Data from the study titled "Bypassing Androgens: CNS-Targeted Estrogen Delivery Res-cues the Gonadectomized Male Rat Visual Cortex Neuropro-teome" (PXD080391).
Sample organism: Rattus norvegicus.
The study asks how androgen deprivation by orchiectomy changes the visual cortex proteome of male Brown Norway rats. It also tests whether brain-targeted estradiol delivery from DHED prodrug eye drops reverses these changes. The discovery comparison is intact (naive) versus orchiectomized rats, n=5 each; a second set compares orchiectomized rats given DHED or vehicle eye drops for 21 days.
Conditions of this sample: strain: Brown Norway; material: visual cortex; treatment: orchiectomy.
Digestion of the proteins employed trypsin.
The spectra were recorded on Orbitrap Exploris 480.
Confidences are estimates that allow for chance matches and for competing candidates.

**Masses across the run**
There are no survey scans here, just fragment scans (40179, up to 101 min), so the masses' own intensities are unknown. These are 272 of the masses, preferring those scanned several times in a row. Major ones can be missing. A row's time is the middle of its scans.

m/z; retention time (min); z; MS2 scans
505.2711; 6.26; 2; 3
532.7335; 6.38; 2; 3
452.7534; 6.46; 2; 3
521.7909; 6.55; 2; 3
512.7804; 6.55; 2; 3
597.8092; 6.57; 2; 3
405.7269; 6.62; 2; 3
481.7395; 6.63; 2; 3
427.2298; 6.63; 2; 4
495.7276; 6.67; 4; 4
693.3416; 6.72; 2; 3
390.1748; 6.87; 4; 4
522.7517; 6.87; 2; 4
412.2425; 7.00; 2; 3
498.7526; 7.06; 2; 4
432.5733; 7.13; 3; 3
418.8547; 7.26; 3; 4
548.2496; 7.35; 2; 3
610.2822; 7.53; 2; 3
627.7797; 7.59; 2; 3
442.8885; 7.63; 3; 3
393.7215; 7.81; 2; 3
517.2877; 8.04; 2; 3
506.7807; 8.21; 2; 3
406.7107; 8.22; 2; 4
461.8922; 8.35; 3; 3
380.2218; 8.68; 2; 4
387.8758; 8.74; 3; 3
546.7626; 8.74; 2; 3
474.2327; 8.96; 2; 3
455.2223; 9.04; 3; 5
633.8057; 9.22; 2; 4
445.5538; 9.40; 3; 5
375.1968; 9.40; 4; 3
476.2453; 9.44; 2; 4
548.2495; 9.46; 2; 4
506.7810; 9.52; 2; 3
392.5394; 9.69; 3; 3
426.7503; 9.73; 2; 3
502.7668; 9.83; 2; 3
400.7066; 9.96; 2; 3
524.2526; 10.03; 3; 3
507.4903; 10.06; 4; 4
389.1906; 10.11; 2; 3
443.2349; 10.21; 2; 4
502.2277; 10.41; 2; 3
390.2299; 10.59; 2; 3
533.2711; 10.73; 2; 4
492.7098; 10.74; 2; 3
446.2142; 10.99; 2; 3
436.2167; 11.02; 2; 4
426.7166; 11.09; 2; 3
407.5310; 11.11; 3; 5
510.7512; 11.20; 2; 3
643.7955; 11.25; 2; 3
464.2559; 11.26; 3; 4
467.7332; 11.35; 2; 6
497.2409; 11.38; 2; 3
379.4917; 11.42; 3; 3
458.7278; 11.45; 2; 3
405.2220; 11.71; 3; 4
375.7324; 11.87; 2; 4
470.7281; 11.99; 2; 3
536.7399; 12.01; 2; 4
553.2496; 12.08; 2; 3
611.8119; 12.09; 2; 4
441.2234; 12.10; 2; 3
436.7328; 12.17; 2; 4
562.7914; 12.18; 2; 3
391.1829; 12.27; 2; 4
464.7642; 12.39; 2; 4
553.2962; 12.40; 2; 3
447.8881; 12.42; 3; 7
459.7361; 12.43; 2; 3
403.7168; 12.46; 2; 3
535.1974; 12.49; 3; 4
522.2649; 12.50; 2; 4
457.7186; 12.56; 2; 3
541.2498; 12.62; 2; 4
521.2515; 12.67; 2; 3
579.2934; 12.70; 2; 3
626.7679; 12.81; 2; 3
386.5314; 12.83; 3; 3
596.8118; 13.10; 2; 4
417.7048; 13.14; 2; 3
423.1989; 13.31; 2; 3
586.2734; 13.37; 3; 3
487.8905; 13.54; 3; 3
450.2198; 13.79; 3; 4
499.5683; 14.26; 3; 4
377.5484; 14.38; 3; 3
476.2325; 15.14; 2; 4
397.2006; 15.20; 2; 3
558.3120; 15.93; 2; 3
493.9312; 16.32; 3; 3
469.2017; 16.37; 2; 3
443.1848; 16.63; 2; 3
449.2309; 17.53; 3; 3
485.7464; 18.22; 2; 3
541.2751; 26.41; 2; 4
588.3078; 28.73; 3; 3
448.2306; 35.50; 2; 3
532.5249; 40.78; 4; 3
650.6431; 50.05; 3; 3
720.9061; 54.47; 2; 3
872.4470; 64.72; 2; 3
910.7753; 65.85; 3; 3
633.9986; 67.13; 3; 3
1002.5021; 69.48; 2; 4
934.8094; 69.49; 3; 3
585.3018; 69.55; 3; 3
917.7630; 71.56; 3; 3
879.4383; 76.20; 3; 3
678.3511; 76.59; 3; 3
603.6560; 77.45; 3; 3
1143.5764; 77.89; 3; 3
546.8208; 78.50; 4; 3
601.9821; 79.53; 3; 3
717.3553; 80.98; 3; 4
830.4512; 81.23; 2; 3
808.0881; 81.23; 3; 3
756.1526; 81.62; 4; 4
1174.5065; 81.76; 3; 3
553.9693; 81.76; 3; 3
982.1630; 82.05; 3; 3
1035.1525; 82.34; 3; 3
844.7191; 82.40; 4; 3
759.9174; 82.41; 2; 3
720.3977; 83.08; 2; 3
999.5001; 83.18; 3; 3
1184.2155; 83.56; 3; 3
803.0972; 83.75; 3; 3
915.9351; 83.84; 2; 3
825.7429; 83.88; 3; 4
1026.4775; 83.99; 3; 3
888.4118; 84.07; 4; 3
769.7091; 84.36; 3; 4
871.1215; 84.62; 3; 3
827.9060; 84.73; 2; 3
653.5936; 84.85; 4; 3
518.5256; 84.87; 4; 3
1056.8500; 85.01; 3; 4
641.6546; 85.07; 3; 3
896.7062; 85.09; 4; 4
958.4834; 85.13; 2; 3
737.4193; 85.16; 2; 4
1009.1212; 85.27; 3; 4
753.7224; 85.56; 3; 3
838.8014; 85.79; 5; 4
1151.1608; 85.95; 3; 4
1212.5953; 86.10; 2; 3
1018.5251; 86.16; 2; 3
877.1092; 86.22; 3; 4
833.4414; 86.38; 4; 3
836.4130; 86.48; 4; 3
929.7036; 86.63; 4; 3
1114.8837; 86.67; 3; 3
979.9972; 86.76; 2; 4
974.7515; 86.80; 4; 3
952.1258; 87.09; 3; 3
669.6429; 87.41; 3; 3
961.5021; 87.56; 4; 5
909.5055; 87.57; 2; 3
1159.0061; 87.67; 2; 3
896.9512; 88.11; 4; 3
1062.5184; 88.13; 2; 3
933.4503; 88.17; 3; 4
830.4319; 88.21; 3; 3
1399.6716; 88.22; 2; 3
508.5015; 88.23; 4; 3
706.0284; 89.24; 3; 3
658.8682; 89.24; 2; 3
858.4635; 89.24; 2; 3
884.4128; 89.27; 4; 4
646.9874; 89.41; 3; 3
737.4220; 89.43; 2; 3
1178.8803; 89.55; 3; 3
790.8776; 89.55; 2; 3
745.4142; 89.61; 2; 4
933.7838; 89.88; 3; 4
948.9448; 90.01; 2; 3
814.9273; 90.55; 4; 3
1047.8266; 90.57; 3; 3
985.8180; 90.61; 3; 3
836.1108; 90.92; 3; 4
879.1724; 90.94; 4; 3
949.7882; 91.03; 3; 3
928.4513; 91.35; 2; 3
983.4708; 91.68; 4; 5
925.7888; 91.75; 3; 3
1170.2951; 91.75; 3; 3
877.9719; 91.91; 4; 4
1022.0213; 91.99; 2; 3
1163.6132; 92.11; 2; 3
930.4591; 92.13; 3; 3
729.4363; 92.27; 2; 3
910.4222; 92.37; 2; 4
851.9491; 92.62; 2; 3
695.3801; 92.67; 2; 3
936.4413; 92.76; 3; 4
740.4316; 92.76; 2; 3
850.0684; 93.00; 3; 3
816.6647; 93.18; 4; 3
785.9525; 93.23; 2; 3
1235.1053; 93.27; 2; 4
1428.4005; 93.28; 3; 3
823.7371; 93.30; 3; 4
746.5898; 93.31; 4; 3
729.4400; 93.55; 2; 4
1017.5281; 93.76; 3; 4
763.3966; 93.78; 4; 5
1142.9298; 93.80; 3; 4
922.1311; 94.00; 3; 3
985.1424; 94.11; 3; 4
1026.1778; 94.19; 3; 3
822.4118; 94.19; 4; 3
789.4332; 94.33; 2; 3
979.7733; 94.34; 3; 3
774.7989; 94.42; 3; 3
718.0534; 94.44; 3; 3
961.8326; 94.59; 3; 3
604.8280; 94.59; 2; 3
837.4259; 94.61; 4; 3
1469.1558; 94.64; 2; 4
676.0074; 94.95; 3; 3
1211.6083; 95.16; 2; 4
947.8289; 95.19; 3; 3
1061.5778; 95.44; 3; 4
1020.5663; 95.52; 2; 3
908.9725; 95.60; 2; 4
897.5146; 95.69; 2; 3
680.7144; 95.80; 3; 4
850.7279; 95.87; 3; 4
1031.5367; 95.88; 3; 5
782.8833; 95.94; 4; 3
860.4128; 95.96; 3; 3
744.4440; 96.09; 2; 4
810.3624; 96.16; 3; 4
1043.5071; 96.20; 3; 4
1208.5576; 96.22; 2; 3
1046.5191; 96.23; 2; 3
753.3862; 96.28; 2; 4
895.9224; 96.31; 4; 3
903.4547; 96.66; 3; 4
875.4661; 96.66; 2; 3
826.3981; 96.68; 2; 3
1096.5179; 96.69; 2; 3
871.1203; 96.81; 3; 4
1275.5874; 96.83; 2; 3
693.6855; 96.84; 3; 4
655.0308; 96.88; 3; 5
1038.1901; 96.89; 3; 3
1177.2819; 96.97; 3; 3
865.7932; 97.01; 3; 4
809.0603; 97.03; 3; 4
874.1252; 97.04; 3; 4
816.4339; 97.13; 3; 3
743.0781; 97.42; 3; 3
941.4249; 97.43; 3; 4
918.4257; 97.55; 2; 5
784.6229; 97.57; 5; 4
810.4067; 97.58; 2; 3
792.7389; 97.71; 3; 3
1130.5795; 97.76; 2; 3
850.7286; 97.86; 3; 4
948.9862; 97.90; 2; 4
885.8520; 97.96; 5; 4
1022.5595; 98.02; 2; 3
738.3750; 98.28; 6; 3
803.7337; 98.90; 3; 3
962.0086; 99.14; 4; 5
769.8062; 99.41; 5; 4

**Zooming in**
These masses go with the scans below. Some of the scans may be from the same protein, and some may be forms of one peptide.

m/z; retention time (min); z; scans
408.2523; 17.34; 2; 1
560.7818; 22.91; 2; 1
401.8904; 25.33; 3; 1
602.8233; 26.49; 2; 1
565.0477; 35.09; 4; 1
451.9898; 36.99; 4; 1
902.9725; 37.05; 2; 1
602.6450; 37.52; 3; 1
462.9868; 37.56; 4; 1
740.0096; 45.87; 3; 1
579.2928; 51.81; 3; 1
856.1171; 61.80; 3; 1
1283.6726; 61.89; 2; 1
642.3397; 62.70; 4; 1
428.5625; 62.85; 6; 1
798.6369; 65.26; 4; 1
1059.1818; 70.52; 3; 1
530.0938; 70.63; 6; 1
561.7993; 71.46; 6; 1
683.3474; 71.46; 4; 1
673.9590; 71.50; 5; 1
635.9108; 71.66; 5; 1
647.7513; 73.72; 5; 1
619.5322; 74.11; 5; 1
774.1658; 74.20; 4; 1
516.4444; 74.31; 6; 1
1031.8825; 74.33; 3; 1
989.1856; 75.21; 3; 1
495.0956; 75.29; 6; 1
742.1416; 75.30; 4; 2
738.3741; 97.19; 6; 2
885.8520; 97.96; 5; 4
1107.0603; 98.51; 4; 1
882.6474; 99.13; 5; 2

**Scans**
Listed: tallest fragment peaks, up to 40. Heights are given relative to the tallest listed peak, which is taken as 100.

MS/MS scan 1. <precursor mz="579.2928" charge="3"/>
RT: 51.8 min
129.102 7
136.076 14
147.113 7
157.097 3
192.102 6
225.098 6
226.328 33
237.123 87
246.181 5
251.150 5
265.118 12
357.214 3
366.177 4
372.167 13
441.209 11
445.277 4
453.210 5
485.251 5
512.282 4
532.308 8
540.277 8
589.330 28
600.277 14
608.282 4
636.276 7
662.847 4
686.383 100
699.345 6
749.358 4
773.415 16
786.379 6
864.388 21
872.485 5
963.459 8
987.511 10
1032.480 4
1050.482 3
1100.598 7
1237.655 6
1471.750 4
Proposed sequence: TYFSHIDVSPGSAQVK
How sure: 0.99
Protein: Hemoglobin subunit alpha-1/2 (Hba1, P01946) (or a close relative)
Assignments: y7 at 686.383, a2 at 237.123, y6 at 589.330, b7 at 864.388, y8 at 773.415, imm(Y) at 136.076, internal FSH at 372.167, b2 at 265.118, internal PGSAQ at 441.209, y10 at 987.511, y5 at 532.308, b8 at 963.459, internal PGSAQV at 540.277, b5 at 636.276, y1-H2O at 129.102, y11 at 1100.598, y1 at 147.113, y12 at 1237.655, internal SH at 225.098, b15-H2O²⁺ at 786.379, internal SHID at 453.210, internal HI at 251.150, y9 at 872.485, y10-H2O²⁺ at 485.251, y2 at 246.181, a5 at 608.282, b6 at 749.358, y13²⁺ at 662.847, y14 at 1471.750, b6-H2O²⁺ at 366.177, b9-H2O at 1032.480, y4 at 445.277, b9 at 1050.482, y3-NH3 at 357.214

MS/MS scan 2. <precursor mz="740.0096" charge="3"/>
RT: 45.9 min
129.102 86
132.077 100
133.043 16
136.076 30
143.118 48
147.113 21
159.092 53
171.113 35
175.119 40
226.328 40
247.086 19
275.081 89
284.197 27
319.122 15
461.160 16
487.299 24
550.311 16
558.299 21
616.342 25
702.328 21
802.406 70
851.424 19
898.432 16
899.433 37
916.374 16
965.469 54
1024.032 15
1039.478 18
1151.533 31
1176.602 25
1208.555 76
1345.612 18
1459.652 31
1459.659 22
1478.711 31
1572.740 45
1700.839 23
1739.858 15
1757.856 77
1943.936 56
Proposed sequence: NC[Carbamidomethyl]WGKIGGHGGEYGEEALQR
How sure: 0.99
Protein: Hemoglobin subunit alpha-1/2 (Hba1, P01946) (or a close relative)
Assignments: b2 at 275.081, y17 at 1757.856, y11 at 1208.555, y7 at 802.406, y18 at 1943.936, y8 at 965.469, imm(W) at 159.092, internal IG-CO at 143.118, y15 at 1572.740, y1 at 175.119, internal IG at 171.113, y10 at 1151.533, imm(Y) at 136.076, y5 at 616.342, y4 at 487.299, y16 at 1700.839, y14 at 1459.659, a2 at 247.086, y12 at 1345.612, b3 at 461.160, imm(C(cam)) at 133.043, y17-H2O at 1739.858

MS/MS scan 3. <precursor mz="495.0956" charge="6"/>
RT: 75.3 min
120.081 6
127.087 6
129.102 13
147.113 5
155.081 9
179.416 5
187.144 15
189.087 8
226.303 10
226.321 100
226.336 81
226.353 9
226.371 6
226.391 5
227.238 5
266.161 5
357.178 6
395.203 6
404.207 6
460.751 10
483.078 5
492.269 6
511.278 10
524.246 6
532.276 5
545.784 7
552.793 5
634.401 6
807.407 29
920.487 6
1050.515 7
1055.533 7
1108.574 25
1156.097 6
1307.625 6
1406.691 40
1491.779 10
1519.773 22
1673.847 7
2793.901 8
Proposed sequence: VADALAKAADHVEDLPGALSTLSDLHAHK
How sure: 0.90
Protein: Hemoglobin subunit alpha-1/2 (Hba1, P01946) (or a close relative)
Assignments: b14 at 1406.691, y7 at 807.407, y10 at 1108.574, b15 at 1519.773, y1-H2O at 129.102, a15 at 1491.779, y9²⁺ at 511.278, y8²⁺ at 460.751, b17 at 1673.847, y10-H2O²⁺ at 545.784, y4 at 492.269, b4 at 357.178, y7²⁺ at 404.207, y8 at 920.487, y7-H2O²⁺ at 395.203, y1 at 147.113, y2-H2O at 266.161, b11²⁺ at 532.276

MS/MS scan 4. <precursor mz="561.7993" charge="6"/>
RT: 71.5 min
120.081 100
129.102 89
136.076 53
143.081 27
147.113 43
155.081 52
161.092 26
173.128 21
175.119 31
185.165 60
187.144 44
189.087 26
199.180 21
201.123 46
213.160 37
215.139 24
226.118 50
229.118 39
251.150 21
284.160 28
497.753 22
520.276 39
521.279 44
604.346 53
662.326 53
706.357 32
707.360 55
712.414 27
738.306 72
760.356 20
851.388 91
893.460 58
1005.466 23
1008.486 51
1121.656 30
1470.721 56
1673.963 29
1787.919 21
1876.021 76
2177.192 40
Proposed sequence: AADHVEDLPGALSTLSDLHAHKLRVDPVNFK
How sure: 0.90
Protein: Hemoglobin subunit alpha-1/2 (Hba1, P01946) (or a close relative)
Assignments: imm(F) at 120.081, b8 at 851.388, y1-H2O at 129.102, y16 at 1876.021, b7 at 738.306, y5 at 604.346, internal PGA at 226.118, y1 at 147.113, y19 at 2177.192, y14 at 1673.963, b2 at 143.081, y12²⁺ at 712.414, b10 at 1005.466

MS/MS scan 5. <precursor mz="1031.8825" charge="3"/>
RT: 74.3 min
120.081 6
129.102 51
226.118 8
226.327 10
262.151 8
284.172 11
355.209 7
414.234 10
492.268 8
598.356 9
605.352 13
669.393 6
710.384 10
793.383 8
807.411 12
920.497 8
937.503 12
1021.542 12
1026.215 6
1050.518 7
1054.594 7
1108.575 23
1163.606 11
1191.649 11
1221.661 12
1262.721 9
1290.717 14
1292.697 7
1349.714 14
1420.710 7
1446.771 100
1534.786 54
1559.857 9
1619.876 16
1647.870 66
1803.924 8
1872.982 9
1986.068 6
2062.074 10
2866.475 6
Compared with scan 3, this peptide measures about 128.10 Da heavier. Recurring here: that scan's y4, y7, y8 and y10. Moved by the same mass: scan 3's b14 to 1534.786 (b15 here), b15 to 1647.870 (b16 here).
Proposed sequence: KVADALAKAADHVEDLPGALSTLSDLHAHK
How sure: 0.99
Protein: Hemoglobin subunit alpha-1/2 (Hba1, P01946) (or a close relative)
Assignments: y14 at 1446.771, b16 at 1647.870, b15 at 1534.786, y1-H2O at 129.102, y10 at 1108.575, a16 at 1619.876, b13 at 1290.717, y13 at 1349.714, y5 at 605.352, y11 at 1221.661, y9 at 1021.542, y7 at 807.411, b12 at 1191.649, y2 at 284.172, b14²⁺ at 710.384, b4 at 414.234, b19 at 1872.982, b6 at 598.356, y15 at 1559.857, a13 at 1262.721, y8 at 920.497, internal PGA at 226.118, y17 at 1803.924, y4 at 492.268, b11 at 1054.594, y3 at 355.209, y12 at 1292.697, b7 at 669.393, b20 at 1986.068, prec-NH3³⁺ at 1026.215, y28 at 2866.475

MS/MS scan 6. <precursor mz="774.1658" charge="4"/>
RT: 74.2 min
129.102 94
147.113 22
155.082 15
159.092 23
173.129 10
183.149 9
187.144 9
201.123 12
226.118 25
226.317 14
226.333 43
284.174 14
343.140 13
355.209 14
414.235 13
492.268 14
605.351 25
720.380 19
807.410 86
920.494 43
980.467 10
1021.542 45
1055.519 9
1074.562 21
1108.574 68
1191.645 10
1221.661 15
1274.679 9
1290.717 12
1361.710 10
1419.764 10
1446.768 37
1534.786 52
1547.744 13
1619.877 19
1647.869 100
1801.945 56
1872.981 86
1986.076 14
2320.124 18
The same neutral mass as scan 5, in a different charge state and at about the same time. Shared peaks include that scan's y4, y5, y7, y8, y9, y10, y11 and y14.
Proposed sequence: KVADALAKAADHVEDLPGALSTLSDLHAHK
How sure: 0.99
Protein: Hemoglobin subunit alpha-1/2 (Hba1, P01946) (or a close relative)
Assignments: b16 at 1647.869, y1-H2O at 129.102, y7 at 807.410, b19 at 1872.981, y10 at 1108.574, b18 at 1801.945, b15 at 1534.786, y9 at 1021.542, y8 at 920.494, y14 at 1446.768, y5 at 605.351, internal PGA at 226.118, y1 at 147.113, a16 at 1619.877, y6 at 720.380, y11 at 1221.661, internal PG at 155.082, b20 at 1986.076, y4 at 492.268, y3 at 355.209, y2 at 284.174, b4 at 414.235, internal LS at 201.123, b13 at 1290.717, internal LS-CO at 173.129, b14 at 1419.764, b27-NH3²⁺ at 1361.710, b12 at 1191.645, y12-H2O at 1274.679

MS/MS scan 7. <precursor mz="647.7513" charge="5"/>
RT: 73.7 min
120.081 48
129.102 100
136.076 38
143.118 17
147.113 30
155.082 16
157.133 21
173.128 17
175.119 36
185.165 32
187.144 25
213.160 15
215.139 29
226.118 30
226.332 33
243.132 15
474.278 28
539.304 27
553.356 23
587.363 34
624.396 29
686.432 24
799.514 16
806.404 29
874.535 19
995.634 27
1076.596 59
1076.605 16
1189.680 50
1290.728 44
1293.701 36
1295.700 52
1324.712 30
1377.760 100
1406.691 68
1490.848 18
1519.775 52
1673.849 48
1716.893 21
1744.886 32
Compared with scan 3, this peptide measures about 269.19 Da heavier. Shared peaks include scan 3's b14, b15 and b17. Moved by the same mass: scan 3's y7 to 1076.596 (y9 here), y8 to 1189.680 (y10 here), y10 to 1377.760 (y12 here).
Proposed sequence: VADALAKAADHVEDLPGALSTLSDLHAHKLR
How sure: 0.90
Protein: Hemoglobin subunit alpha-1/2 (Hba1, P01946) (or a close relative)
Assignments: y12 at 1377.760, b14 at 1406.691, y9 at 1076.596, b15 at 1519.775, y10 at 1189.680, b17 at 1673.849, y11 at 1290.728, y1 at 175.119, b18 at 1744.886, internal PGA at 226.118, y5 at 624.396, internal TL at 215.139, internal TL-CO at 187.144, y4 at 553.356, a18 at 1716.893, y7 at 874.535, y13 at 1490.848, a2 at 143.118, internal PG at 155.082

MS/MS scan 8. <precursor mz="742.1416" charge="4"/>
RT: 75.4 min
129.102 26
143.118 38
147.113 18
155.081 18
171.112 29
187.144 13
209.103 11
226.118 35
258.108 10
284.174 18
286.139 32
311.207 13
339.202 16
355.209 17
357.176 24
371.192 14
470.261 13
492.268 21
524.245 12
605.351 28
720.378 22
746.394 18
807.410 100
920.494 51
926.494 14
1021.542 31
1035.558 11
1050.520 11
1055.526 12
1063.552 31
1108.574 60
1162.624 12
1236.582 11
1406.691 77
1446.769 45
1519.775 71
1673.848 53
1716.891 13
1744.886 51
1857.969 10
The same neutral mass as scan 3, at another charge and at about the same time. Recurring here: that scan's b14, b15, b17, y1, y4, y7, y8 and y10.
Proposed sequence: VADALAKAADHVEDLPGALSTLSDLHAHK
How sure: 0.99
Protein: Hemoglobin subunit alpha-1/2 (Hba1, P01946) (or a close relative)
Assignments: y7 at 807.410, b14 at 1406.691, b15 at 1519.775, y10 at 1108.574, b17 at 1673.848, b18 at 1744.886, y8 at 920.494, y14 at 1446.769, a2 at 143.118, internal PGA at 226.118, b3 at 286.139, b11 at 1063.552, y9 at 1021.542, b2 at 171.112, y5 at 605.351, y1-H2O at 129.102, b4 at 357.176, y6 at 720.378, y4 at 492.268, y2 at 284.174, internal PG at 155.081, y1 at 147.113, y3 at 355.209, internal LPGA at 339.202, b10 at 926.494, internal ADAL at 371.192, a18 at 1716.891, b5 at 470.261, b12 at 1162.624, internal HA at 209.103, a11 at 1035.558, internal ADA at 258.108, b19 at 1857.969

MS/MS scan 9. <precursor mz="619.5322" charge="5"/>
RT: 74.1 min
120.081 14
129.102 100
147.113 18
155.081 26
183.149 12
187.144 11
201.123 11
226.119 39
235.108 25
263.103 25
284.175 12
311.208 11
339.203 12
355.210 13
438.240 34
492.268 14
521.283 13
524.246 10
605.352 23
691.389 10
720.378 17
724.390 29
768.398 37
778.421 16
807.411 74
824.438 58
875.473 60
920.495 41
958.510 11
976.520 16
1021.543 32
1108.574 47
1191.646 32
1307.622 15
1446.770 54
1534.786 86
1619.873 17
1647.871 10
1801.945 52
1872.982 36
Same neutral mass as scan 5, in a different charge state and at about the same time. Shared peaks include scan 5's y3, y4, y5, y7, y8, y9, y10 and y14.
Proposed sequence: KVADALAKAADHVEDLPGALSTLSDLHAHK
How sure: 0.99
Protein: Hemoglobin subunit alpha-1/2 (Hba1, P01946) (or a close relative)
Assignments: y1-H2O at 129.102, b15 at 1534.786, y7 at 807.411, b16²⁺ at 824.438, y14 at 1446.770, b18 at 1801.945, y10 at 1108.574, y8 at 920.495, internal PGA at 226.119, b19 at 1872.982, b12 at 1191.646, y9 at 1021.543, internal PG at 155.081, y5 at 605.352, y1 at 147.113, a16 at 1619.873, y6 at 720.378, y4 at 492.268, y3 at 355.210, y2 at 284.175, internal LPGA at 339.203, internal LS at 201.123, b16 at 1647.871
Likely interfering peptide: DFTPSGIAGAFR, charge 2, m/z 619.81; its peaks: b2 at 263.103, y5 at 521.283, y7 at 691.389, y8 at 778.421, y9 at 875.473, y10 at 976.520

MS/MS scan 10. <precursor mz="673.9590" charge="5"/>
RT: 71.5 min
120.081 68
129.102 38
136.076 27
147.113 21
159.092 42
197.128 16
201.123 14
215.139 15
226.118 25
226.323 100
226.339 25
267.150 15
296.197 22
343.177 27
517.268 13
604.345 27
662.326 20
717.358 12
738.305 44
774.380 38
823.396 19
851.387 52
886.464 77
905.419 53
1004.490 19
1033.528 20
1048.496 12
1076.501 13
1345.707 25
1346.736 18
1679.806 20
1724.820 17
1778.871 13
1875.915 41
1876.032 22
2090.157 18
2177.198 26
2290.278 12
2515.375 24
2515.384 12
The same neutral mass as scan 4, at another charge and at about the same time. Shared peaks include scan 4's b7, b8, y1, y5, y16 and y19.
Proposed sequence: AADHVEDLPGALSTLSDLHAHKLRVDPVNFK
How sure: 0.90
Protein: Hemoglobin subunit alpha-1/2 (Hba1, P01946) (or a close relative)
Assignments: imm(F) at 120.081, b8 at 851.387, b7 at 738.305, y1-H2O at 129.102, y5 at 604.345, y19 at 2177.198, internal PGA at 226.118, y23 at 2515.375, y16 at 1876.032, y1 at 147.113, a8 at 823.396, y18 at 2090.157, b11 at 1076.501, y20 at 2290.278
Likely interfering peptide: VGWVMGPDNIMK, charge 2, m/z 673.83; its peaks: b3 at 343.177, y6 at 717.358, y7 at 774.380, y8 at 905.419, y9 at 1004.490

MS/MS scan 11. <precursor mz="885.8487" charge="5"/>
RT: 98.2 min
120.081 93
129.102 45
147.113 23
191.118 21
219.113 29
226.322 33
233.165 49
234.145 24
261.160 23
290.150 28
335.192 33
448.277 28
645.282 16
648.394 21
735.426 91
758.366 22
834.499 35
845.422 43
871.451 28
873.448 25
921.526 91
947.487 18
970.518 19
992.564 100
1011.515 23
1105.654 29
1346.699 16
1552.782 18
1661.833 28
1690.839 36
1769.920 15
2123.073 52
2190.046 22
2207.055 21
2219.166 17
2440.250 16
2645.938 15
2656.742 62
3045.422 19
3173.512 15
Proposed sequence: FLSHC[Carbamidomethyl]LLVTLAC[Carbamidomethyl]HHPGDFTPAM[Oxidation]HASLDKFLASVSTVLTSK
How sure: 0.99
Protein: Hemoglobin subunit alpha-1/2 (Hba1, P01946) (or a close relative)
Assignments: y10 at 992.564, imm(F) at 120.081, y7 at 735.426, y9 at 921.526, a2 at 233.165, y1-H2O at 129.102, b14²⁺ at 845.422, y8 at 834.499, y3 at 335.192, y11 at 1105.654, b7 at 871.451, y4 at 448.277, y2 at 234.145, y1 at 147.113, b2 at 261.160, b6 at 758.366, y6 at 648.394, b19 at 2207.055, b8 at 970.518, b27 at 3045.422, b13 at 1552.782, y21 at 2219.166, b5 at 645.282, b28 at 3173.512
Likely interfering peptide: AFAFVTFADDKVAQSLC[Carbamidomethyl]GEDLIIK, charge 3, m/z 886.79; its peaks: b2 at 219.113, b3 at 290.150, y8 at 947.487, y12 at 1346.699, y19 at 2123.073, y22 at 2440.250

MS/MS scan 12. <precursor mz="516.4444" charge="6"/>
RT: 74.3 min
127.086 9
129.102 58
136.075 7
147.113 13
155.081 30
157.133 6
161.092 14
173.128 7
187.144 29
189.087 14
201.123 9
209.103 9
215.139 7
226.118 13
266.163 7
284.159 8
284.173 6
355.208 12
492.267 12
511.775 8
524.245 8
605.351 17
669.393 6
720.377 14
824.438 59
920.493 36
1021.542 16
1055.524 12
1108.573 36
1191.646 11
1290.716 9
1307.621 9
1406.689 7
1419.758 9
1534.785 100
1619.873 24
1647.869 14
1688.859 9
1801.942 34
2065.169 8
Same neutral mass as scan 9, in a different charge state and at about the same time. Recurring here: scan 9's y2, y3, y4, y5, y6, y8, y9 and y10.
Proposed sequence: KVADALAKAADHVEDLPGALSTLSDLHAHK
How sure: 0.99
Protein: Hemoglobin subunit alpha-1/2 (Hba1, P01946) (or a close relative)
Assignments: b15 at 1534.785, b16²⁺ at 824.438, y1-H2O at 129.102, y8 at 920.493, y10 at 1108.573, b18 at 1801.942, internal PG at 155.081, internal TL-CO at 187.144, a16 at 1619.873, y5 at 605.351, y9 at 1021.542, y6 at 720.377, internal ST at 189.087, b16 at 1647.869, internal ST-CO at 161.092, y1 at 147.113, internal PGA at 226.118, y4 at 492.267, y3 at 355.208, b12 at 1191.646, internal LS at 201.123, b14 at 1419.758, b13 at 1290.716, internal HA at 209.103, internal PG-CO at 127.086, internal TL at 215.139, internal LS-CO at 173.128, y2-H2O at 266.163, y2 at 284.173, b7 at 669.393

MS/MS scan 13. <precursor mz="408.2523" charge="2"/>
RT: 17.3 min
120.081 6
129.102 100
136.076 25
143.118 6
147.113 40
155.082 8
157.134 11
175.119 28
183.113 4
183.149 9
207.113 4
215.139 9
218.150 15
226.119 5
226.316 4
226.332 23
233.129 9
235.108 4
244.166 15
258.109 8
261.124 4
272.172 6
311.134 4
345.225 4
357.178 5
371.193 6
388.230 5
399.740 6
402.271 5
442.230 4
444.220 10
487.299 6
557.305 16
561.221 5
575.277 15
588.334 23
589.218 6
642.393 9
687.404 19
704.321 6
Proposed sequence: KVADALAK
How sure: 0.99
Protein: Hemoglobin subunit alpha-1/2 (Hba1, P01946) (or a close relative)
Assignments: y1-H2O at 129.102, y1 at 147.113, y6 at 588.334, y7 at 687.404, y2 at 218.150, internal ADA at 258.109, internal ADAL at 371.193, prec-NH3²⁺ at 399.740, y4 at 402.271, internal VADA at 357.178

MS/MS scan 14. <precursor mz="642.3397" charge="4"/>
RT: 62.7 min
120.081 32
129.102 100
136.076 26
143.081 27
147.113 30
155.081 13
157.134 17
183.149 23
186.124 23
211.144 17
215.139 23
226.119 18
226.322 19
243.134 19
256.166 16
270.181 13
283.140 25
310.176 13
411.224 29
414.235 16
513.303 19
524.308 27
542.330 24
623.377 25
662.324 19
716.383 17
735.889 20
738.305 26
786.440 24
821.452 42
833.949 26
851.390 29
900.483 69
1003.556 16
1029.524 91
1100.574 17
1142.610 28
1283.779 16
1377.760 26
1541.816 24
Relative to scan 7, this peptide measures about 668.39 Da lighter. The peaks in common include scan 7's y12. Moved by the same mass: scan 7's b14 to 738.305 (b7 here), b15 to 851.390 (b8 here).
Proposed sequence: AADHVEDLPGALSTLSDLHAHKLR
How sure: 0.60
Protein: Hemoglobin subunit alpha-1/2 (Hba1, P01946) (or a close relative), if the peptide is right
Assignments: b8 at 851.390, b2 at 143.081, b7 at 738.305, y12 at 1377.760
Likely interfering peptide: AAIENYVLTYK, charge 2, m/z 642.84; its peaks: y1 at 147.113, b3 at 256.166, y2 at 310.176, y3 at 411.224, y4 at 524.308, y5 at 623.377, y6 at 786.440, y7 at 900.483, y8 at 1029.524, y9 at 1142.610

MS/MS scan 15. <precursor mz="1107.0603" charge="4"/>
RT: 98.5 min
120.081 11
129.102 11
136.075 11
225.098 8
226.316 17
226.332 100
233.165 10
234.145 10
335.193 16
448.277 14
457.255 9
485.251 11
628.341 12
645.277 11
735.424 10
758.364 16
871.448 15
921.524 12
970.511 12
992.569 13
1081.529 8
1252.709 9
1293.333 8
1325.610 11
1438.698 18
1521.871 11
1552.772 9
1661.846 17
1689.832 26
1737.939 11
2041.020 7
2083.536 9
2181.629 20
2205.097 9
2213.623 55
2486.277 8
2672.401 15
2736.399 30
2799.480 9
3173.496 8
The same neutral mass as scan 11, at another charge and at about the same time. Recurring here: that scan's b13, b28, y2, y3, y4, y7, y9 and y10.
Proposed sequence: FLSHC[Carbamidomethyl]LLVTLAC[Carbamidomethyl]HHPGDFTPAM[Oxidation]HASLDKFLASVSTVLTSK
How sure: 0.90
Protein: Hemoglobin subunit alpha-1/2 (Hba1, P01946) (or a close relative)
Assignments: y26 at 2736.399, b14 at 1689.832, a14 at 1661.846, b6 at 758.364, y3 at 335.193, y26-CH4SO at 2672.401, b7 at 871.448, y4 at 448.277, y10 at 992.569, b11²⁺ at 628.341, y9 at 921.524, b8 at 970.511, imm(F) at 120.081, y1-H2O at 129.102, b4 at 485.251, b5 at 645.277, a2 at 233.165, y7 at 735.424, y2 at 234.145, y12 at 1252.709, b13 at 1552.772, a4 at 457.255, b28 at 3173.496, internal SH at 225.098

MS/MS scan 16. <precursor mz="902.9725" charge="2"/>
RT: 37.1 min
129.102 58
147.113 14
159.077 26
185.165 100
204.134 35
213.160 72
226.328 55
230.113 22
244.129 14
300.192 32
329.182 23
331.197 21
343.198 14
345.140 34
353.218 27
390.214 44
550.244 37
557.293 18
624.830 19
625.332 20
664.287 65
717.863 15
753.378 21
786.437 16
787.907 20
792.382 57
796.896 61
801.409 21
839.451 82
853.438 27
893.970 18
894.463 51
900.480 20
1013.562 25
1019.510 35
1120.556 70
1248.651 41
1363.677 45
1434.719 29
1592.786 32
Proposed sequence: VLSAADKTNIKNC[Carbamidomethyl]WGK
How sure: 0.99
Protein: a variant or close relative of Hemoglobin subunit alpha-1/2 (Hba1, P01946)
Assignments: a2 at 185.165, b2 at 213.160, y9 at 1120.556, y5 at 664.287, y14²⁺ at 796.896, y1-H2O at 129.102, y6 at 792.382, prec-NH3²⁺ at 894.463, y11 at 1363.677, y3 at 390.214, y10 at 1248.651, y4 at 550.244, y2 at 204.134, y8 at 1019.510, internal SAAD at 345.140, y14 at 1592.786, b3 at 300.192, y12 at 1434.719, b4-H2O at 353.218, y15²⁺ at 853.438, internal SA at 159.077, b10 at 1013.562, internal TNI at 329.182, internal SAA at 230.113, y13²⁺ at 753.378, b14²⁺ at 801.409, y10²⁺ isotope at 625.332, b9 at 900.480, y10²⁺ at 624.830, prec-H2O²⁺ at 893.970, b6 at 557.293, b8 at 786.437, y12²⁺ at 717.863, internal DK at 244.129, y1 at 147.113, internal LSAA at 343.198

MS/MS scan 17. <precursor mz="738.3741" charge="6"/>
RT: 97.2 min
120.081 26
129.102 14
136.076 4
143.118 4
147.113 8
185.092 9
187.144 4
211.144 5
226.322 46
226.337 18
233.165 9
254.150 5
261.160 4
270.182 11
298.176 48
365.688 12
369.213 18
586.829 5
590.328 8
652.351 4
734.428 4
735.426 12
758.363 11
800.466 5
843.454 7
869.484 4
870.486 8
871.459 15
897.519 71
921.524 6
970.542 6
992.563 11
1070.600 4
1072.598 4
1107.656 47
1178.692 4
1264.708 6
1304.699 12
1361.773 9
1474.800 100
Same neutral mass as scan 11, in a different charge state. The peaks in common include scan 11's b2, b6, y1, y7, y9 and y10.
Proposed sequence: FLSHC[Carbamidomethyl]LLVTLAC[Carbamidomethyl]HHPGDFTPAM[Oxidation]HASLDKFLASVSTVLTSK
How sure: 0.60
Protein: Hemoglobin subunit alpha-1/2 (Hba1, P01946) (or a close relative), if the peptide is right
Assignments: imm(F) at 120.081, y1-H2O at 129.102, y7 at 735.426, b6 at 758.363, y10 at 992.563, a2 at 233.165, y1 at 147.113, y9 at 921.524, b2 at 261.160

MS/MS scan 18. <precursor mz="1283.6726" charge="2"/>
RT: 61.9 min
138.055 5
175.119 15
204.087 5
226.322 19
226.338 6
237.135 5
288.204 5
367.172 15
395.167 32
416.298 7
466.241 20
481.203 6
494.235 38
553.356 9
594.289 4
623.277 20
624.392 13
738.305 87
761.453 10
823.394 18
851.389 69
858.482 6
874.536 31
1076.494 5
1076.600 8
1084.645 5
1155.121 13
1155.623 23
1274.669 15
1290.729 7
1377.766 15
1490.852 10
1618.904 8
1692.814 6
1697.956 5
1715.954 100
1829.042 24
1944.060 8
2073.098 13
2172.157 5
Against scan 7, this peptide measures about 668.39 Da lighter. The peaks in common include scan 7's y1, y4, y5, y7, y9, y11, y12 and y13. Shifted by that mass: scan 7's b14 to 738.305 (b7 here), b15 to 851.389 (b8 here), b18 to 1076.494 (b11 here).
Proposed sequence: AADHVEDLPGALSTLSDLHAHKLR
How sure: 0.99
Protein: Hemoglobin subunit alpha-1/2 (Hba1, P01946) (or a close relative)
Assignments: y16 at 1715.954, b7 at 738.305, b8 at 851.389, b5 at 494.235, b4 at 395.167, y7 at 874.536, y17 at 1829.042, y21²⁺ isotope at 1155.623, a5 at 466.241, b6 at 623.277, a8 at 823.394, a4 at 367.172, y12 at 1377.766, y1 at 175.119, prec-H2O²⁺ at 1274.669, y19 at 2073.098, y21²⁺ at 1155.121, y5 at 624.392, y13 at 1490.852, y6 at 761.453, y4 at 553.356, y15 at 1618.904, y9 at 1076.600, y18 at 1944.060, y3 at 416.298, y11 at 1290.729, internal DHVE at 481.203, y16²⁺ at 858.482, b17 at 1692.814, internal HV at 237.135, y16-H2O at 1697.956, b11 at 1076.494, y2 at 288.204, y20 at 2172.157

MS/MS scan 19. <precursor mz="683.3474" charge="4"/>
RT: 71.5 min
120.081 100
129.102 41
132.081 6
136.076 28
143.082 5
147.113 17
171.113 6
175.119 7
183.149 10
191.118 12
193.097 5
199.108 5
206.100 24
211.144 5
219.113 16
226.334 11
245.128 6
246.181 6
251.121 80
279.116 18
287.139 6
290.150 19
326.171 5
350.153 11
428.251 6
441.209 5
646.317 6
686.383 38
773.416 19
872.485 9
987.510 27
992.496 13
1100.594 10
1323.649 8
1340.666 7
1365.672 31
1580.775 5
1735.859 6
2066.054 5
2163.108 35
Compared with scan 1, this peptide measures about 994.50 Da heavier. The peaks in common include scan 1's y1, y2, y7, y8, y9, y10 and y11.
Proposed sequence: MFAAFPTTKTYFSHIDVSPGSAQVK
How sure: 0.99
Protein: Hemoglobin subunit alpha-1/2 (Hba1, P01946) (or a close relative)
Assignments: imm(F) at 120.081, a2 at 251.121, y1-H2O at 129.102, y7 at 686.383, y20 at 2163.108, imm(Y) at 136.076, y10 at 987.510, y8 at 773.416, internal FAA at 290.150, b2 at 279.116, y1 at 147.113, internal FA at 219.113, internal FA-CO at 191.118, b3 at 350.153, y11 at 1100.594, y9 at 872.485, y16 at 1735.859, internal FP at 245.128, y2 at 246.181, y4-NH3 at 428.251, internal PT-CO at 171.113, internal AA at 143.082, internal PGSAQ at 441.209, internal PT at 199.108, y19 at 2066.054

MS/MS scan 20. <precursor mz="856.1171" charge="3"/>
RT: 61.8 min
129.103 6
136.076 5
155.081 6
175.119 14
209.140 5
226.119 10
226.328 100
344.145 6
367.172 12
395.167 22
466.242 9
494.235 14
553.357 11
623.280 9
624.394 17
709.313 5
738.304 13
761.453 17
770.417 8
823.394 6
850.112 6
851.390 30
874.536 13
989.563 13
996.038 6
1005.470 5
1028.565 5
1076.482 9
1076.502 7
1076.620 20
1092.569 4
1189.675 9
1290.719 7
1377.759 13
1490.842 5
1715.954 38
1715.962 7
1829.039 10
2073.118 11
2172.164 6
Same neutral mass as scan 18, in a different charge state and at about the same time. Recurring here: scan 18's y7, y11, y12, y13, y16, y17, y19 and y20.
Proposed sequence: AADHVEDLPGALSTLSDLHAHKLR
How sure: 0.99
Protein: Hemoglobin subunit alpha-1/2 (Hba1, P01946) (or a close relative)
Assignments: y16 at 1715.954, b8 at 851.390, b4 at 395.167, y6 at 761.453, y5 at 624.394, y1 at 175.119, b5 at 494.235, y12 at 1377.759, b7 at 738.304, y7 at 874.536, y8 at 989.563, a4 at 367.172, y19 at 2073.118, y4 at 553.357, internal PGA at 226.119, y17 at 1829.039, y10 at 1189.675, a5 at 466.242, b6 at 623.280, y21³⁺ at 770.417, b11 at 1076.502, y11 at 1290.719, prec-H2O³⁺ at 850.112, internal PG at 155.081, a8 at 823.394, y20 at 2172.164, internal VED at 344.145, b10 at 1005.470, y13 at 1490.842

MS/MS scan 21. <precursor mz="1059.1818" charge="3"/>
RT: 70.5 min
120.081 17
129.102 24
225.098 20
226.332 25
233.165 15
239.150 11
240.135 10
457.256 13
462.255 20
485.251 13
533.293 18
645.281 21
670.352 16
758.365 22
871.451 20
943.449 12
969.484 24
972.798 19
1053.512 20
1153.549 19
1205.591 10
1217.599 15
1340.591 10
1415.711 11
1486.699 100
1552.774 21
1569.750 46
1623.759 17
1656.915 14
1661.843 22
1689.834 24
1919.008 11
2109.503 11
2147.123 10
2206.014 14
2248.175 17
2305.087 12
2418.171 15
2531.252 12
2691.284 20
Relative to scan 11, this peptide measures about 1249.68 Da lighter. Recurring here: scan 11's b5, b6, b7 and b13. Moved by the same mass: that scan's y21 to 969.484 (y9 here).
Proposed sequence: FLSHC[Carbamidomethyl]LLVTLAC[Carbamidomethyl]HHPGDFTPAMHASLDK
How sure: 0.99
Protein: Hemoglobin subunit alpha-1/2 (Hba1, P01946) (or a close relative)
Assignments: y14 at 1486.699, y9 at 969.484, y1-H2O at 129.102, b14 at 1689.834, a14 at 1661.843, b6 at 758.365, b13 at 1552.774, b5 at 645.281, y4 at 462.255, y24 at 2691.284, b18²⁺ at 1053.512, internal SH at 225.098, b7 at 871.451, y5 at 533.293, imm(F) at 120.081, y15 at 1623.759, y6 at 670.352, a2 at 233.165, y22 at 2418.171, y11 at 1217.599, y20 at 2206.014, a4 at 457.256, b4 at 485.251, y23 at 2531.252, y21 at 2305.087, y25³⁺ at 943.449, b12 at 1415.711

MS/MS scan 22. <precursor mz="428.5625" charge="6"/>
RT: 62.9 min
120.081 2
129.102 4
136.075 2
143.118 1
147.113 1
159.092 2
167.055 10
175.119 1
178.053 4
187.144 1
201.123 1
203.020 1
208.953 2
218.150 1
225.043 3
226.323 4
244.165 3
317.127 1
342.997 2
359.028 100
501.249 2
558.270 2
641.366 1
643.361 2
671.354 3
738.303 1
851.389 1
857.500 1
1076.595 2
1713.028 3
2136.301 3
Same neutral mass as scan 18, at another charge. The peaks in common include scan 18's b7, b8, y1 and y9.
Proposed sequence: AADHVEDLPGALSTLSDLHAHKLR
How sure: 0.60
Protein: Hemoglobin subunit alpha-1/2 (Hba1, P01946) (or a close relative), if the peptide is right
Assignments: y9 at 1076.595, y1 at 175.119, y7-NH3 at 857.500, b7 at 738.303, b8 at 851.389

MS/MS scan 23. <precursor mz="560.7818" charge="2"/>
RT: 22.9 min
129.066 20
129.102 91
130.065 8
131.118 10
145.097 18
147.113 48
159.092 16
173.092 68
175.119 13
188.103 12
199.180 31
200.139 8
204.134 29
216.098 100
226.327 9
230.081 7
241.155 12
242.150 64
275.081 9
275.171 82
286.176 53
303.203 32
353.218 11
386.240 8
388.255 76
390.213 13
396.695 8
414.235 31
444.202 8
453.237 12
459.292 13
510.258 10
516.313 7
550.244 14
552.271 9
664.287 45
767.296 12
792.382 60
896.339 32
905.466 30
Relative to scan 16, the neutral mass is about 684.38 Da lighter. Recurring here: scan 16's y1, y2, y3, y4, y5 and y6. Shifted by that mass: that scan's b9 to 216.098 (b2 here).
Proposed sequence: TNIKNC[Carbamidomethyl]WGK
How sure: 0.99
Protein: Hemoglobin subunit alpha-1/2 (Hba1, P01946) (or a close relative)
Assignments: b2 at 216.098, y1-H2O at 129.102, y6 at 792.382, y1 at 147.113, y5 at 664.287, y7 at 905.466, y2 at 204.134, imm(W) at 159.092, y4 at 550.244, y3 at 390.213, a2 at 188.103, y7²⁺ at 453.237, y8²⁺ at 510.258, prec-NH3²⁺ at 552.271, y6²⁺ at 396.695

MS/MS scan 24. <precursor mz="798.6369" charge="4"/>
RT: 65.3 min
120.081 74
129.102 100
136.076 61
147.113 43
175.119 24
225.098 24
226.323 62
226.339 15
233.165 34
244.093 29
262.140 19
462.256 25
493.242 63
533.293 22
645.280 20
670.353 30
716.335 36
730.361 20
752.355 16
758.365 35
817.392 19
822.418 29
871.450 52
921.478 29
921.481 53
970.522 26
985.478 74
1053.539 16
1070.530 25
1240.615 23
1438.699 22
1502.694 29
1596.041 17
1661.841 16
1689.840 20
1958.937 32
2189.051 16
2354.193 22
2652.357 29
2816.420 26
Relative to scan 21, the neutral mass is about 15.99 Da heavier. Recurring here: scan 21's b5, b6, b7, b14, y4, y5 and y6. Shifted by that mass: that scan's y9 to 985.478, y14 to 1502.694.
Proposed sequence: FLSHC[Carbamidomethyl]LLVTLAC[Carbamidomethyl]HHPGDFTPAM[Oxidation]HASLDK
How sure: 0.90
Protein: Hemoglobin subunit alpha-1/2 (Hba1, P01946) (or a close relative)
Assignments: y1-H2O at 129.102, y9 at 985.478, imm(F) at 120.081, y9²⁺ at 493.242, b7 at 871.450, y1 at 147.113, b6 at 758.365, a2 at 233.165, b17 at 1958.937, y6 at 670.353, y14 at 1502.694, y9-CH4SO at 921.478, b8 at 970.522, y4 at 462.256, internal SH at 225.098, y14-CH4SO at 1438.699, y5 at 533.293, b5 at 645.280, b14 at 1689.840, y2 at 262.140, y7 at 817.392, a14 at 1661.841, b19-H2O at 2189.051

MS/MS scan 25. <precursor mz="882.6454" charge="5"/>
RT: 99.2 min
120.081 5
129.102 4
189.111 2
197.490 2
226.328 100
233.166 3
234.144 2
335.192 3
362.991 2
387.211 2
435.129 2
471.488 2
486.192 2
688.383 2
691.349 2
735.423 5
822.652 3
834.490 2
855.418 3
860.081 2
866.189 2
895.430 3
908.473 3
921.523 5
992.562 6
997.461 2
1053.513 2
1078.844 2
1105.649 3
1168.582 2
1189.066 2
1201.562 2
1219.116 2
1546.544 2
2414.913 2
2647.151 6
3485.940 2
Against scan 11, this peptide measures about 16.02 Da lighter. The peaks in common include that scan's y2, y3, y7, y8, y9, y10 and y11.
Proposed sequence: FLSHC[Carbamidomethyl]LLVTLAC[Carbamidomethyl]HHPGDFTPAMHASLDKFLASVSTVLTSK
How sure: 0.60
Protein: Hemoglobin subunit alpha-1/2 (Hba1, P01946) (or a close relative), if the peptide is right
Assignments: y10 at 992.562, imm(F) at 120.081, y9 at 921.523, y7 at 735.423, y1-H2O at 129.102, a2 at 233.166, y11 at 1105.649, y3 at 335.192, y8 at 834.490, b18²⁺ at 1053.513, y2 at 234.144

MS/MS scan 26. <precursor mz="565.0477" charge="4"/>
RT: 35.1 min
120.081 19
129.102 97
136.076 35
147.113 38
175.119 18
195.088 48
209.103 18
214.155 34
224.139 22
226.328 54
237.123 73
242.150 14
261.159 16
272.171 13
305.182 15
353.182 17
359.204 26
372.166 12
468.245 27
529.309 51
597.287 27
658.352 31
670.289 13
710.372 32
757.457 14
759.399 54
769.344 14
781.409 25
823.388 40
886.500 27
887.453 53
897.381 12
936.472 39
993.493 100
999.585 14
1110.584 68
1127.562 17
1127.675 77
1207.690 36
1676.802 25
Proposed sequence: TYFSHIDVSPGSAQVKAHGKK
How sure: 0.60
Protein: Hemoglobin subunit alpha-1/2 (Hba1, P01946) (or a close relative), if the peptide is right
Assignments: y1-H2O at 129.102, a2 at 237.123, y1 at 147.113, y12 at 1207.690, imm(Y) at 136.076, imm(F) at 120.081
Likely interfering peptide: QGTFHSQQALEYGTK, charge 3, m/z 565.61; its peaks: y3 at 305.182, y4 at 468.245, y5 at 597.287, y6 at 710.372, y7 at 781.409

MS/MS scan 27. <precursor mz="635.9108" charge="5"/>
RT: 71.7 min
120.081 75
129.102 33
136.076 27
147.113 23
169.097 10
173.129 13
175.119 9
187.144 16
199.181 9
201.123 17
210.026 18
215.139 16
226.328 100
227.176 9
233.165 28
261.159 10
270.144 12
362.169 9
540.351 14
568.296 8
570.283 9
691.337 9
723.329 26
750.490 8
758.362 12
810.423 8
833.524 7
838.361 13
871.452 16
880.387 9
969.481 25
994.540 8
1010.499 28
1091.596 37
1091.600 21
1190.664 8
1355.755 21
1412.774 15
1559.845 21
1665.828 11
Same neutral mass as scan 21, in a different charge state. Recurring here: scan 21's b6, b7 and y9.
Proposed sequence: FLSHC[Carbamidomethyl]LLVTLAC[Carbamidomethyl]HHPGDFTPAMHASLDK
How sure: 0.60
Protein: Hemoglobin subunit alpha-1/2 (Hba1, P01946) (or a close relative), if the peptide is right
Assignments: imm(F) at 120.081, y1-H2O at 129.102, a2 at 233.165, y9 at 969.481, y1 at 147.113, b7 at 871.452, b6 at 758.362, internal TPA at 270.144, b2 at 261.159

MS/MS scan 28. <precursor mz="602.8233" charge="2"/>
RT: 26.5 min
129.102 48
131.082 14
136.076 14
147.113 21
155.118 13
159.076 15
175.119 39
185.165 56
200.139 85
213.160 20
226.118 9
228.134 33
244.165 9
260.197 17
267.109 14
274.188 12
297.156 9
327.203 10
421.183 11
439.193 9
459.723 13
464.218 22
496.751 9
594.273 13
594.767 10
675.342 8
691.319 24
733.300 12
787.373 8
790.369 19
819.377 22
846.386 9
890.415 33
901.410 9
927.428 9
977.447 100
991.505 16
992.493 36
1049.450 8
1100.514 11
Proposed sequence: VLSADDKTN[Deamidated]IK
How sure: 0.35
Protein: Hemoglobin subunit alpha-1/2 (Hba1, P01946) (or a close relative), if the peptide is right
Assignments: a2 at 185.165, y1-H2O at 129.102, y9 at 992.493, y1 at 147.113, b2 at 213.160, y2 at 260.197, y9²⁺ at 496.751

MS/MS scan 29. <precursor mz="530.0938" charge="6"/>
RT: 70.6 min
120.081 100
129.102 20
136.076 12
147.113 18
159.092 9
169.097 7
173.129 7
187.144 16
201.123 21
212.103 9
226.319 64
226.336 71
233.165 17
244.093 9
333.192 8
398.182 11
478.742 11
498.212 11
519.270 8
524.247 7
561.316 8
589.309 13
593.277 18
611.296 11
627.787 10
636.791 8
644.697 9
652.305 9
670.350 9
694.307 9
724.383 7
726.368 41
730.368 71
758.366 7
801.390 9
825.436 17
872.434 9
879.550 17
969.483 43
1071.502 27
The same neutral mass as scan 21, in a different charge state and at about the same time. Recurring here: that scan's b6, y6 and y9.
Proposed sequence: FLSHC[Carbamidomethyl]LLVTLAC[Carbamidomethyl]HHPGDFTPAMHASLDK
How sure: 0.60
Protein: Hemoglobin subunit alpha-1/2 (Hba1, P01946) (or a close relative), if the peptide is right
Assignments: imm(F) at 120.081, y9 at 969.483, y1-H2O at 129.102, y1 at 147.113, a2 at 233.165, internal LSHC[Carbamidomethyl] at 498.212, y8 at 872.434, y6 at 670.350, y7 at 801.390, b6 at 758.366
Likely interfering peptide: RGDFIHVMDNSDPNWWK, charge 4, m/z 530.00; its peaks: y2 at 333.192, y3 at 519.270, b5 at 589.309, b6 at 726.368, y5 at 730.368, b7 at 825.436, b9 at 1071.502

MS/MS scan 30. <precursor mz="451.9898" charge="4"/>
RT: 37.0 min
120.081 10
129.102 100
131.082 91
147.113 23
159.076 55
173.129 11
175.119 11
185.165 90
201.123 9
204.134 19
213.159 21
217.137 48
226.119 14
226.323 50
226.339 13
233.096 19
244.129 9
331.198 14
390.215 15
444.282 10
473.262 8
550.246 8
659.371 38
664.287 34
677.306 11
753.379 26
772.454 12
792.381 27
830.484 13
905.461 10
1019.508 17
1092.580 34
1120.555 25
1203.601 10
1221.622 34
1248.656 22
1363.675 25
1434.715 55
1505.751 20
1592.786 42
The same neutral mass as scan 16, at another charge and at about the same time. Recurring here: that scan's y6, y8, y9, y10, y11, y12, y13²⁺ and y14.
Proposed sequence: VLSAADKTNIKNC[Carbamidomethyl]WGK
How sure: 0.99
Protein: a variant or close relative of Hemoglobin subunit alpha-1/2 (Hba1, P01946)
Assignments: y1-H2O at 129.102, internal SA-CO at 131.082, a2 at 185.165, internal SA at 159.076, y12 at 1434.715, y14 at 1592.786, y5 at 664.287, y6 at 792.381, y13²⁺ at 753.379, y11 at 1363.675, y9 at 1120.555, y1 at 147.113, y10 at 1248.656, b2 at 213.159, y13 at 1505.751, y2 at 204.134, y8 at 1019.508, y3 at 390.215, internal LS-CO at 173.129, y7 at 905.461, internal LS at 201.123, internal DK at 244.129, y4 at 550.246

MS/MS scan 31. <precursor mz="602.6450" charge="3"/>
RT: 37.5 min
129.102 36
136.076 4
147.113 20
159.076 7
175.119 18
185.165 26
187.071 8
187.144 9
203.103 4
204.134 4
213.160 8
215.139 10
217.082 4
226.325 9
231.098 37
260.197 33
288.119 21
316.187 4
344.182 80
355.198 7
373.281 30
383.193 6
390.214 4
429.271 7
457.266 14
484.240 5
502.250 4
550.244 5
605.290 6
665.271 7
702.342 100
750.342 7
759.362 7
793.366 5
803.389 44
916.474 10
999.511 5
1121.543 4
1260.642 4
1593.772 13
Compared with scan 16, this peptide measures about 0.98 Da heavier. The peaks in common include scan 16's b2, y1, y2, y3 and y4. Moved by the same mass: that scan's y5 to 665.271, y6 to 793.366, y9 to 1121.543, y14 to 1593.772.
Proposed sequence: VLSAADKTNIKN[Deamidated]C[Carbamidomethyl]WGK
How sure: 0.99
Protein: a variant or close relative of Hemoglobin subunit alpha-1/2 (Hba1, P01946)
Assignments: y1-H2O at 129.102, a2 at 185.165, y1 at 147.113, y14 at 1593.772, b2 at 213.160, y5 at 665.271, y4 at 550.244, y6 at 793.366, y2 at 204.134, y9 at 1121.543, y3 at 390.214

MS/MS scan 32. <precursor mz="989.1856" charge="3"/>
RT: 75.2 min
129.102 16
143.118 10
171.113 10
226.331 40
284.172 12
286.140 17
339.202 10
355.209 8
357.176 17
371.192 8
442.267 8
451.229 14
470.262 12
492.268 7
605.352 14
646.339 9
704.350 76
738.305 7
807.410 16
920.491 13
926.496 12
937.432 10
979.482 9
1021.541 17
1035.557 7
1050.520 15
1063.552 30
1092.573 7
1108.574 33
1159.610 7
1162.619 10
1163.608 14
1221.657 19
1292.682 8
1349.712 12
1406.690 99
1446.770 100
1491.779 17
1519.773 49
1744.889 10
Same neutral mass as scan 8, in a different charge state and at about the same time. Shared peaks include that scan's y3, y4, y5, y7, y8, y9, y10 and y14.
Proposed sequence: VADALAKAADHVEDLPGALSTLSDLHAHK
How sure: 0.99
Protein: Hemoglobin subunit alpha-1/2 (Hba1, P01946) (or a close relative)
Assignments: y14 at 1446.770, b14 at 1406.690, b15 at 1519.773, y10 at 1108.574, b11 at 1063.552, y11 at 1221.657, b3 at 286.140, a15 at 1491.779, b4 at 357.176, y9 at 1021.541, y7 at 807.410, y1-H2O at 129.102, y5 at 605.352, y8 at 920.491, y13 at 1349.712, b10 at 926.496, b5 at 470.262, y2 at 284.172, b12 at 1162.619, internal LPGA at 339.202, b2 at 171.113, b18 at 1744.889, a2 at 143.118, b13²⁺ at 646.339, internal ADAL at 371.192, y3 at 355.209, a5 at 442.267, y4 at 492.268, a11 at 1035.557

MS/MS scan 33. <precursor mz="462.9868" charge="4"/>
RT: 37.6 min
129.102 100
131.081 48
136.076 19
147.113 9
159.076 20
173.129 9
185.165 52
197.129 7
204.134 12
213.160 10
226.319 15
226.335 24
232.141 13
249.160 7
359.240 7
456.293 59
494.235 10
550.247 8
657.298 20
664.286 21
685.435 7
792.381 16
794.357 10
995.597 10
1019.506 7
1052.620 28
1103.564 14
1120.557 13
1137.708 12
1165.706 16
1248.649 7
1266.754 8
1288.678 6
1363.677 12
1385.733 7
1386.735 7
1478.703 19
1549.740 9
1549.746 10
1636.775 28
Relative to scan 23, the neutral mass is about 728.37 Da heavier. Recurring here: that scan's y1, y2, y4, y5 and y6.
Proposed sequence: VLSADDKTNIKNC[Carbamidomethyl]WGK
How sure: 0.99
Protein: Hemoglobin subunit alpha-1/2 (Hba1, P01946) (or a close relative)
Assignments: y1-H2O at 129.102, a2 at 185.165, y14 at 1636.775, y5 at 664.286, y12 at 1478.703, y6 at 792.381, y9 at 1120.557, y11 at 1363.677, y2 at 204.134, b2 at 213.160, y13 at 1549.740, y1 at 147.113, y4 at 550.247, y10 at 1248.649, y8 at 1019.506

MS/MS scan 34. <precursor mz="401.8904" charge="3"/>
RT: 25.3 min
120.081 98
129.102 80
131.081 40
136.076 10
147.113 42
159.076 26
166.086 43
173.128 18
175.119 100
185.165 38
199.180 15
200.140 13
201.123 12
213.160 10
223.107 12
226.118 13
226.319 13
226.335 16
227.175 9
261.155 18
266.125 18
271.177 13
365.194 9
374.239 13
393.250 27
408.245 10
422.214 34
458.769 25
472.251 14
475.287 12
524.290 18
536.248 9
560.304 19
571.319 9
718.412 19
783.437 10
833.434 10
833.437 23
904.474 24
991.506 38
Compared with scan 33, this peptide measures about 645.27 Da lighter. The peaks in common include that scan's b2 and y1. Moved by the same mass: that scan's y8 to 374.239 (y3 here), y9 to 475.287 (y4 here), y11 to 718.412 (y6 here), y12 to 833.437 (y7 here), y13 to 904.474 (y8 here).
Proposed sequence: VLSADDKTNIK
How sure: 0.99
Protein: Hemoglobin subunit alpha-1/2 (Hba1, P01946) (or a close relative)
Assignments: y1-H2O at 129.102, y1 at 147.113, a2 at 185.165, y9 at 991.506, y8 at 904.474, y7 at 833.437, y6 at 718.412, y3 at 374.239, y4 at 475.287, b2 at 213.160, b7²⁺ at 365.194

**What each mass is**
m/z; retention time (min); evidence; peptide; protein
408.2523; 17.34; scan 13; KVADALAK; Hba1 (or a close relative)
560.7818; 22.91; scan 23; TNIKNC[Carbamidomethyl]WGK; Hba1 (or a close relative)
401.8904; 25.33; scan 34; VLSADDKTNIK; Hba1 (or a close relative)
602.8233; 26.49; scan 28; VLSADDKTN[Deamidated]IK (only a guess); Hba1 (or a close relative), if the peptide is right
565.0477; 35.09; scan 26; TYFSHIDVSPGSAQVKAHGKK (uncertain); Hba1 (or a close relative), if the peptide is right
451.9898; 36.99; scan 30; VLSAADKTNIKNC[Carbamidomethyl]WGK; a variant or close relative of Hba1
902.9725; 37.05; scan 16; VLSAADKTNIKNC[Carbamidomethyl]WGK; a variant or close relative of Hba1
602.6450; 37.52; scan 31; VLSAADKTNIKN[Deamidated]C[Carbamidomethyl]WGK; a variant or close relative of Hba1
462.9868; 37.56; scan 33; VLSADDKTNIKNC[Carbamidomethyl]WGK; Hba1 (or a close relative)
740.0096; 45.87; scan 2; NC[Carbamidomethyl]WGKIGGHGGEYGEEALQR; Hba1 (or a close relative)
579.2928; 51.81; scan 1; TYFSHIDVSPGSAQVK; Hba1 (or a close relative)
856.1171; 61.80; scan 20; AADHVEDLPGALSTLSDLHAHKLR; Hba1 (or a close relative)
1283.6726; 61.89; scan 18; AADHVEDLPGALSTLSDLHAHKLR; Hba1 (or a close relative)
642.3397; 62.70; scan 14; AADHVEDLPGALSTLSDLHAHKLR (uncertain); Hba1 (or a close relative), if the peptide is right
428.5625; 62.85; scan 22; AADHVEDLPGALSTLSDLHAHKLR (uncertain); Hba1 (or a close relative), if the peptide is right
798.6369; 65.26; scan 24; FLSHC[Carbamidomethyl]LLVTLAC[Carbamidomethyl]HHPGDFTPAM[Oxidation]HASLDK; Hba1 (or a close relative)
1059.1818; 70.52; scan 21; FLSHC[Carbamidomethyl]LLVTLAC[Carbamidomethyl]HHPGDFTPAMHASLDK; Hba1 (or a close relative)
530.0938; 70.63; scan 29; FLSHC[Carbamidomethyl]LLVTLAC[Carbamidomethyl]HHPGDFTPAMHASLDK (uncertain); Hba1 (or a close relative), if the peptide is right
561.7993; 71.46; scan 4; AADHVEDLPGALSTLSDLHAHKLRVDPVNFK; Hba1 (or a close relative)
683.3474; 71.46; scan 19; MFAAFPTTKTYFSHIDVSPGSAQVK; Hba1 (or a close relative)
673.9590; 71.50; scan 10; AADHVEDLPGALSTLSDLHAHKLRVDPVNFK; Hba1 (or a close relative)
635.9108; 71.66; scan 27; FLSHC[Carbamidomethyl]LLVTLAC[Carbamidomethyl]HHPGDFTPAMHASLDK (uncertain); Hba1 (or a close relative), if the peptide is right
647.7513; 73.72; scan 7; VADALAKAADHVEDLPGALSTLSDLHAHKLR; Hba1 (or a close relative)
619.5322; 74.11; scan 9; KVADALAKAADHVEDLPGALSTLSDLHAHK; Hba1 (or a close relative)
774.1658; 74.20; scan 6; KVADALAKAADHVEDLPGALSTLSDLHAHK; Hba1 (or a close relative)
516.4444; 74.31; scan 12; KVADALAKAADHVEDLPGALSTLSDLHAHK; Hba1 (or a close relative)
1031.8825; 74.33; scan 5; KVADALAKAADHVEDLPGALSTLSDLHAHK; Hba1 (or a close relative)
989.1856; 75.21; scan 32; VADALAKAADHVEDLPGALSTLSDLHAHK; Hba1 (or a close relative)
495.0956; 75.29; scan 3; VADALAKAADHVEDLPGALSTLSDLHAHK; Hba1 (or a close relative)
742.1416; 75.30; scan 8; VADALAKAADHVEDLPGALSTLSDLHAHK; Hba1 (or a close relative)
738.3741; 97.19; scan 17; FLSHC[Carbamidomethyl]LLVTLAC[Carbamidomethyl]HHPGDFTPAM[Oxidation]HASLDKFLASVSTVLTSK (uncertain); Hba1 (or a close relative), if the peptide is right
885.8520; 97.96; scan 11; FLSHC[Carbamidomethyl]LLVTLAC[Carbamidomethyl]HHPGDFTPAM[Oxidation]HASLDKFLASVSTVLTSK; Hba1 (or a close relative)
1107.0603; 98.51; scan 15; FLSHC[Carbamidomethyl]LLVTLAC[Carbamidomethyl]HHPGDFTPAM[Oxidation]HASLDKFLASVSTVLTSK; Hba1 (or a close relative)
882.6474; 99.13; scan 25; FLSHC[Carbamidomethyl]LLVTLAC[Carbamidomethyl]HHPGDFTPAMHASLDKFLASVSTVLTSK (uncertain); Hba1 (or a close relative), if the peptide is right

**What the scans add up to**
- Scans 1, 2, 3, 4, 5, 6, 7, 8, 9, 10, 11, 12, 13, 15, 16, 18, 19, 20, 21, 23, 24, 30, 31, 32, 33 and 34: 15 peptides of Hemoglobin subunit alpha-1/2 (Hba1, P01946) or of its close relatives. Scans 14, 17, 22, 25, 26, 27, 28 and 29 may belong here too.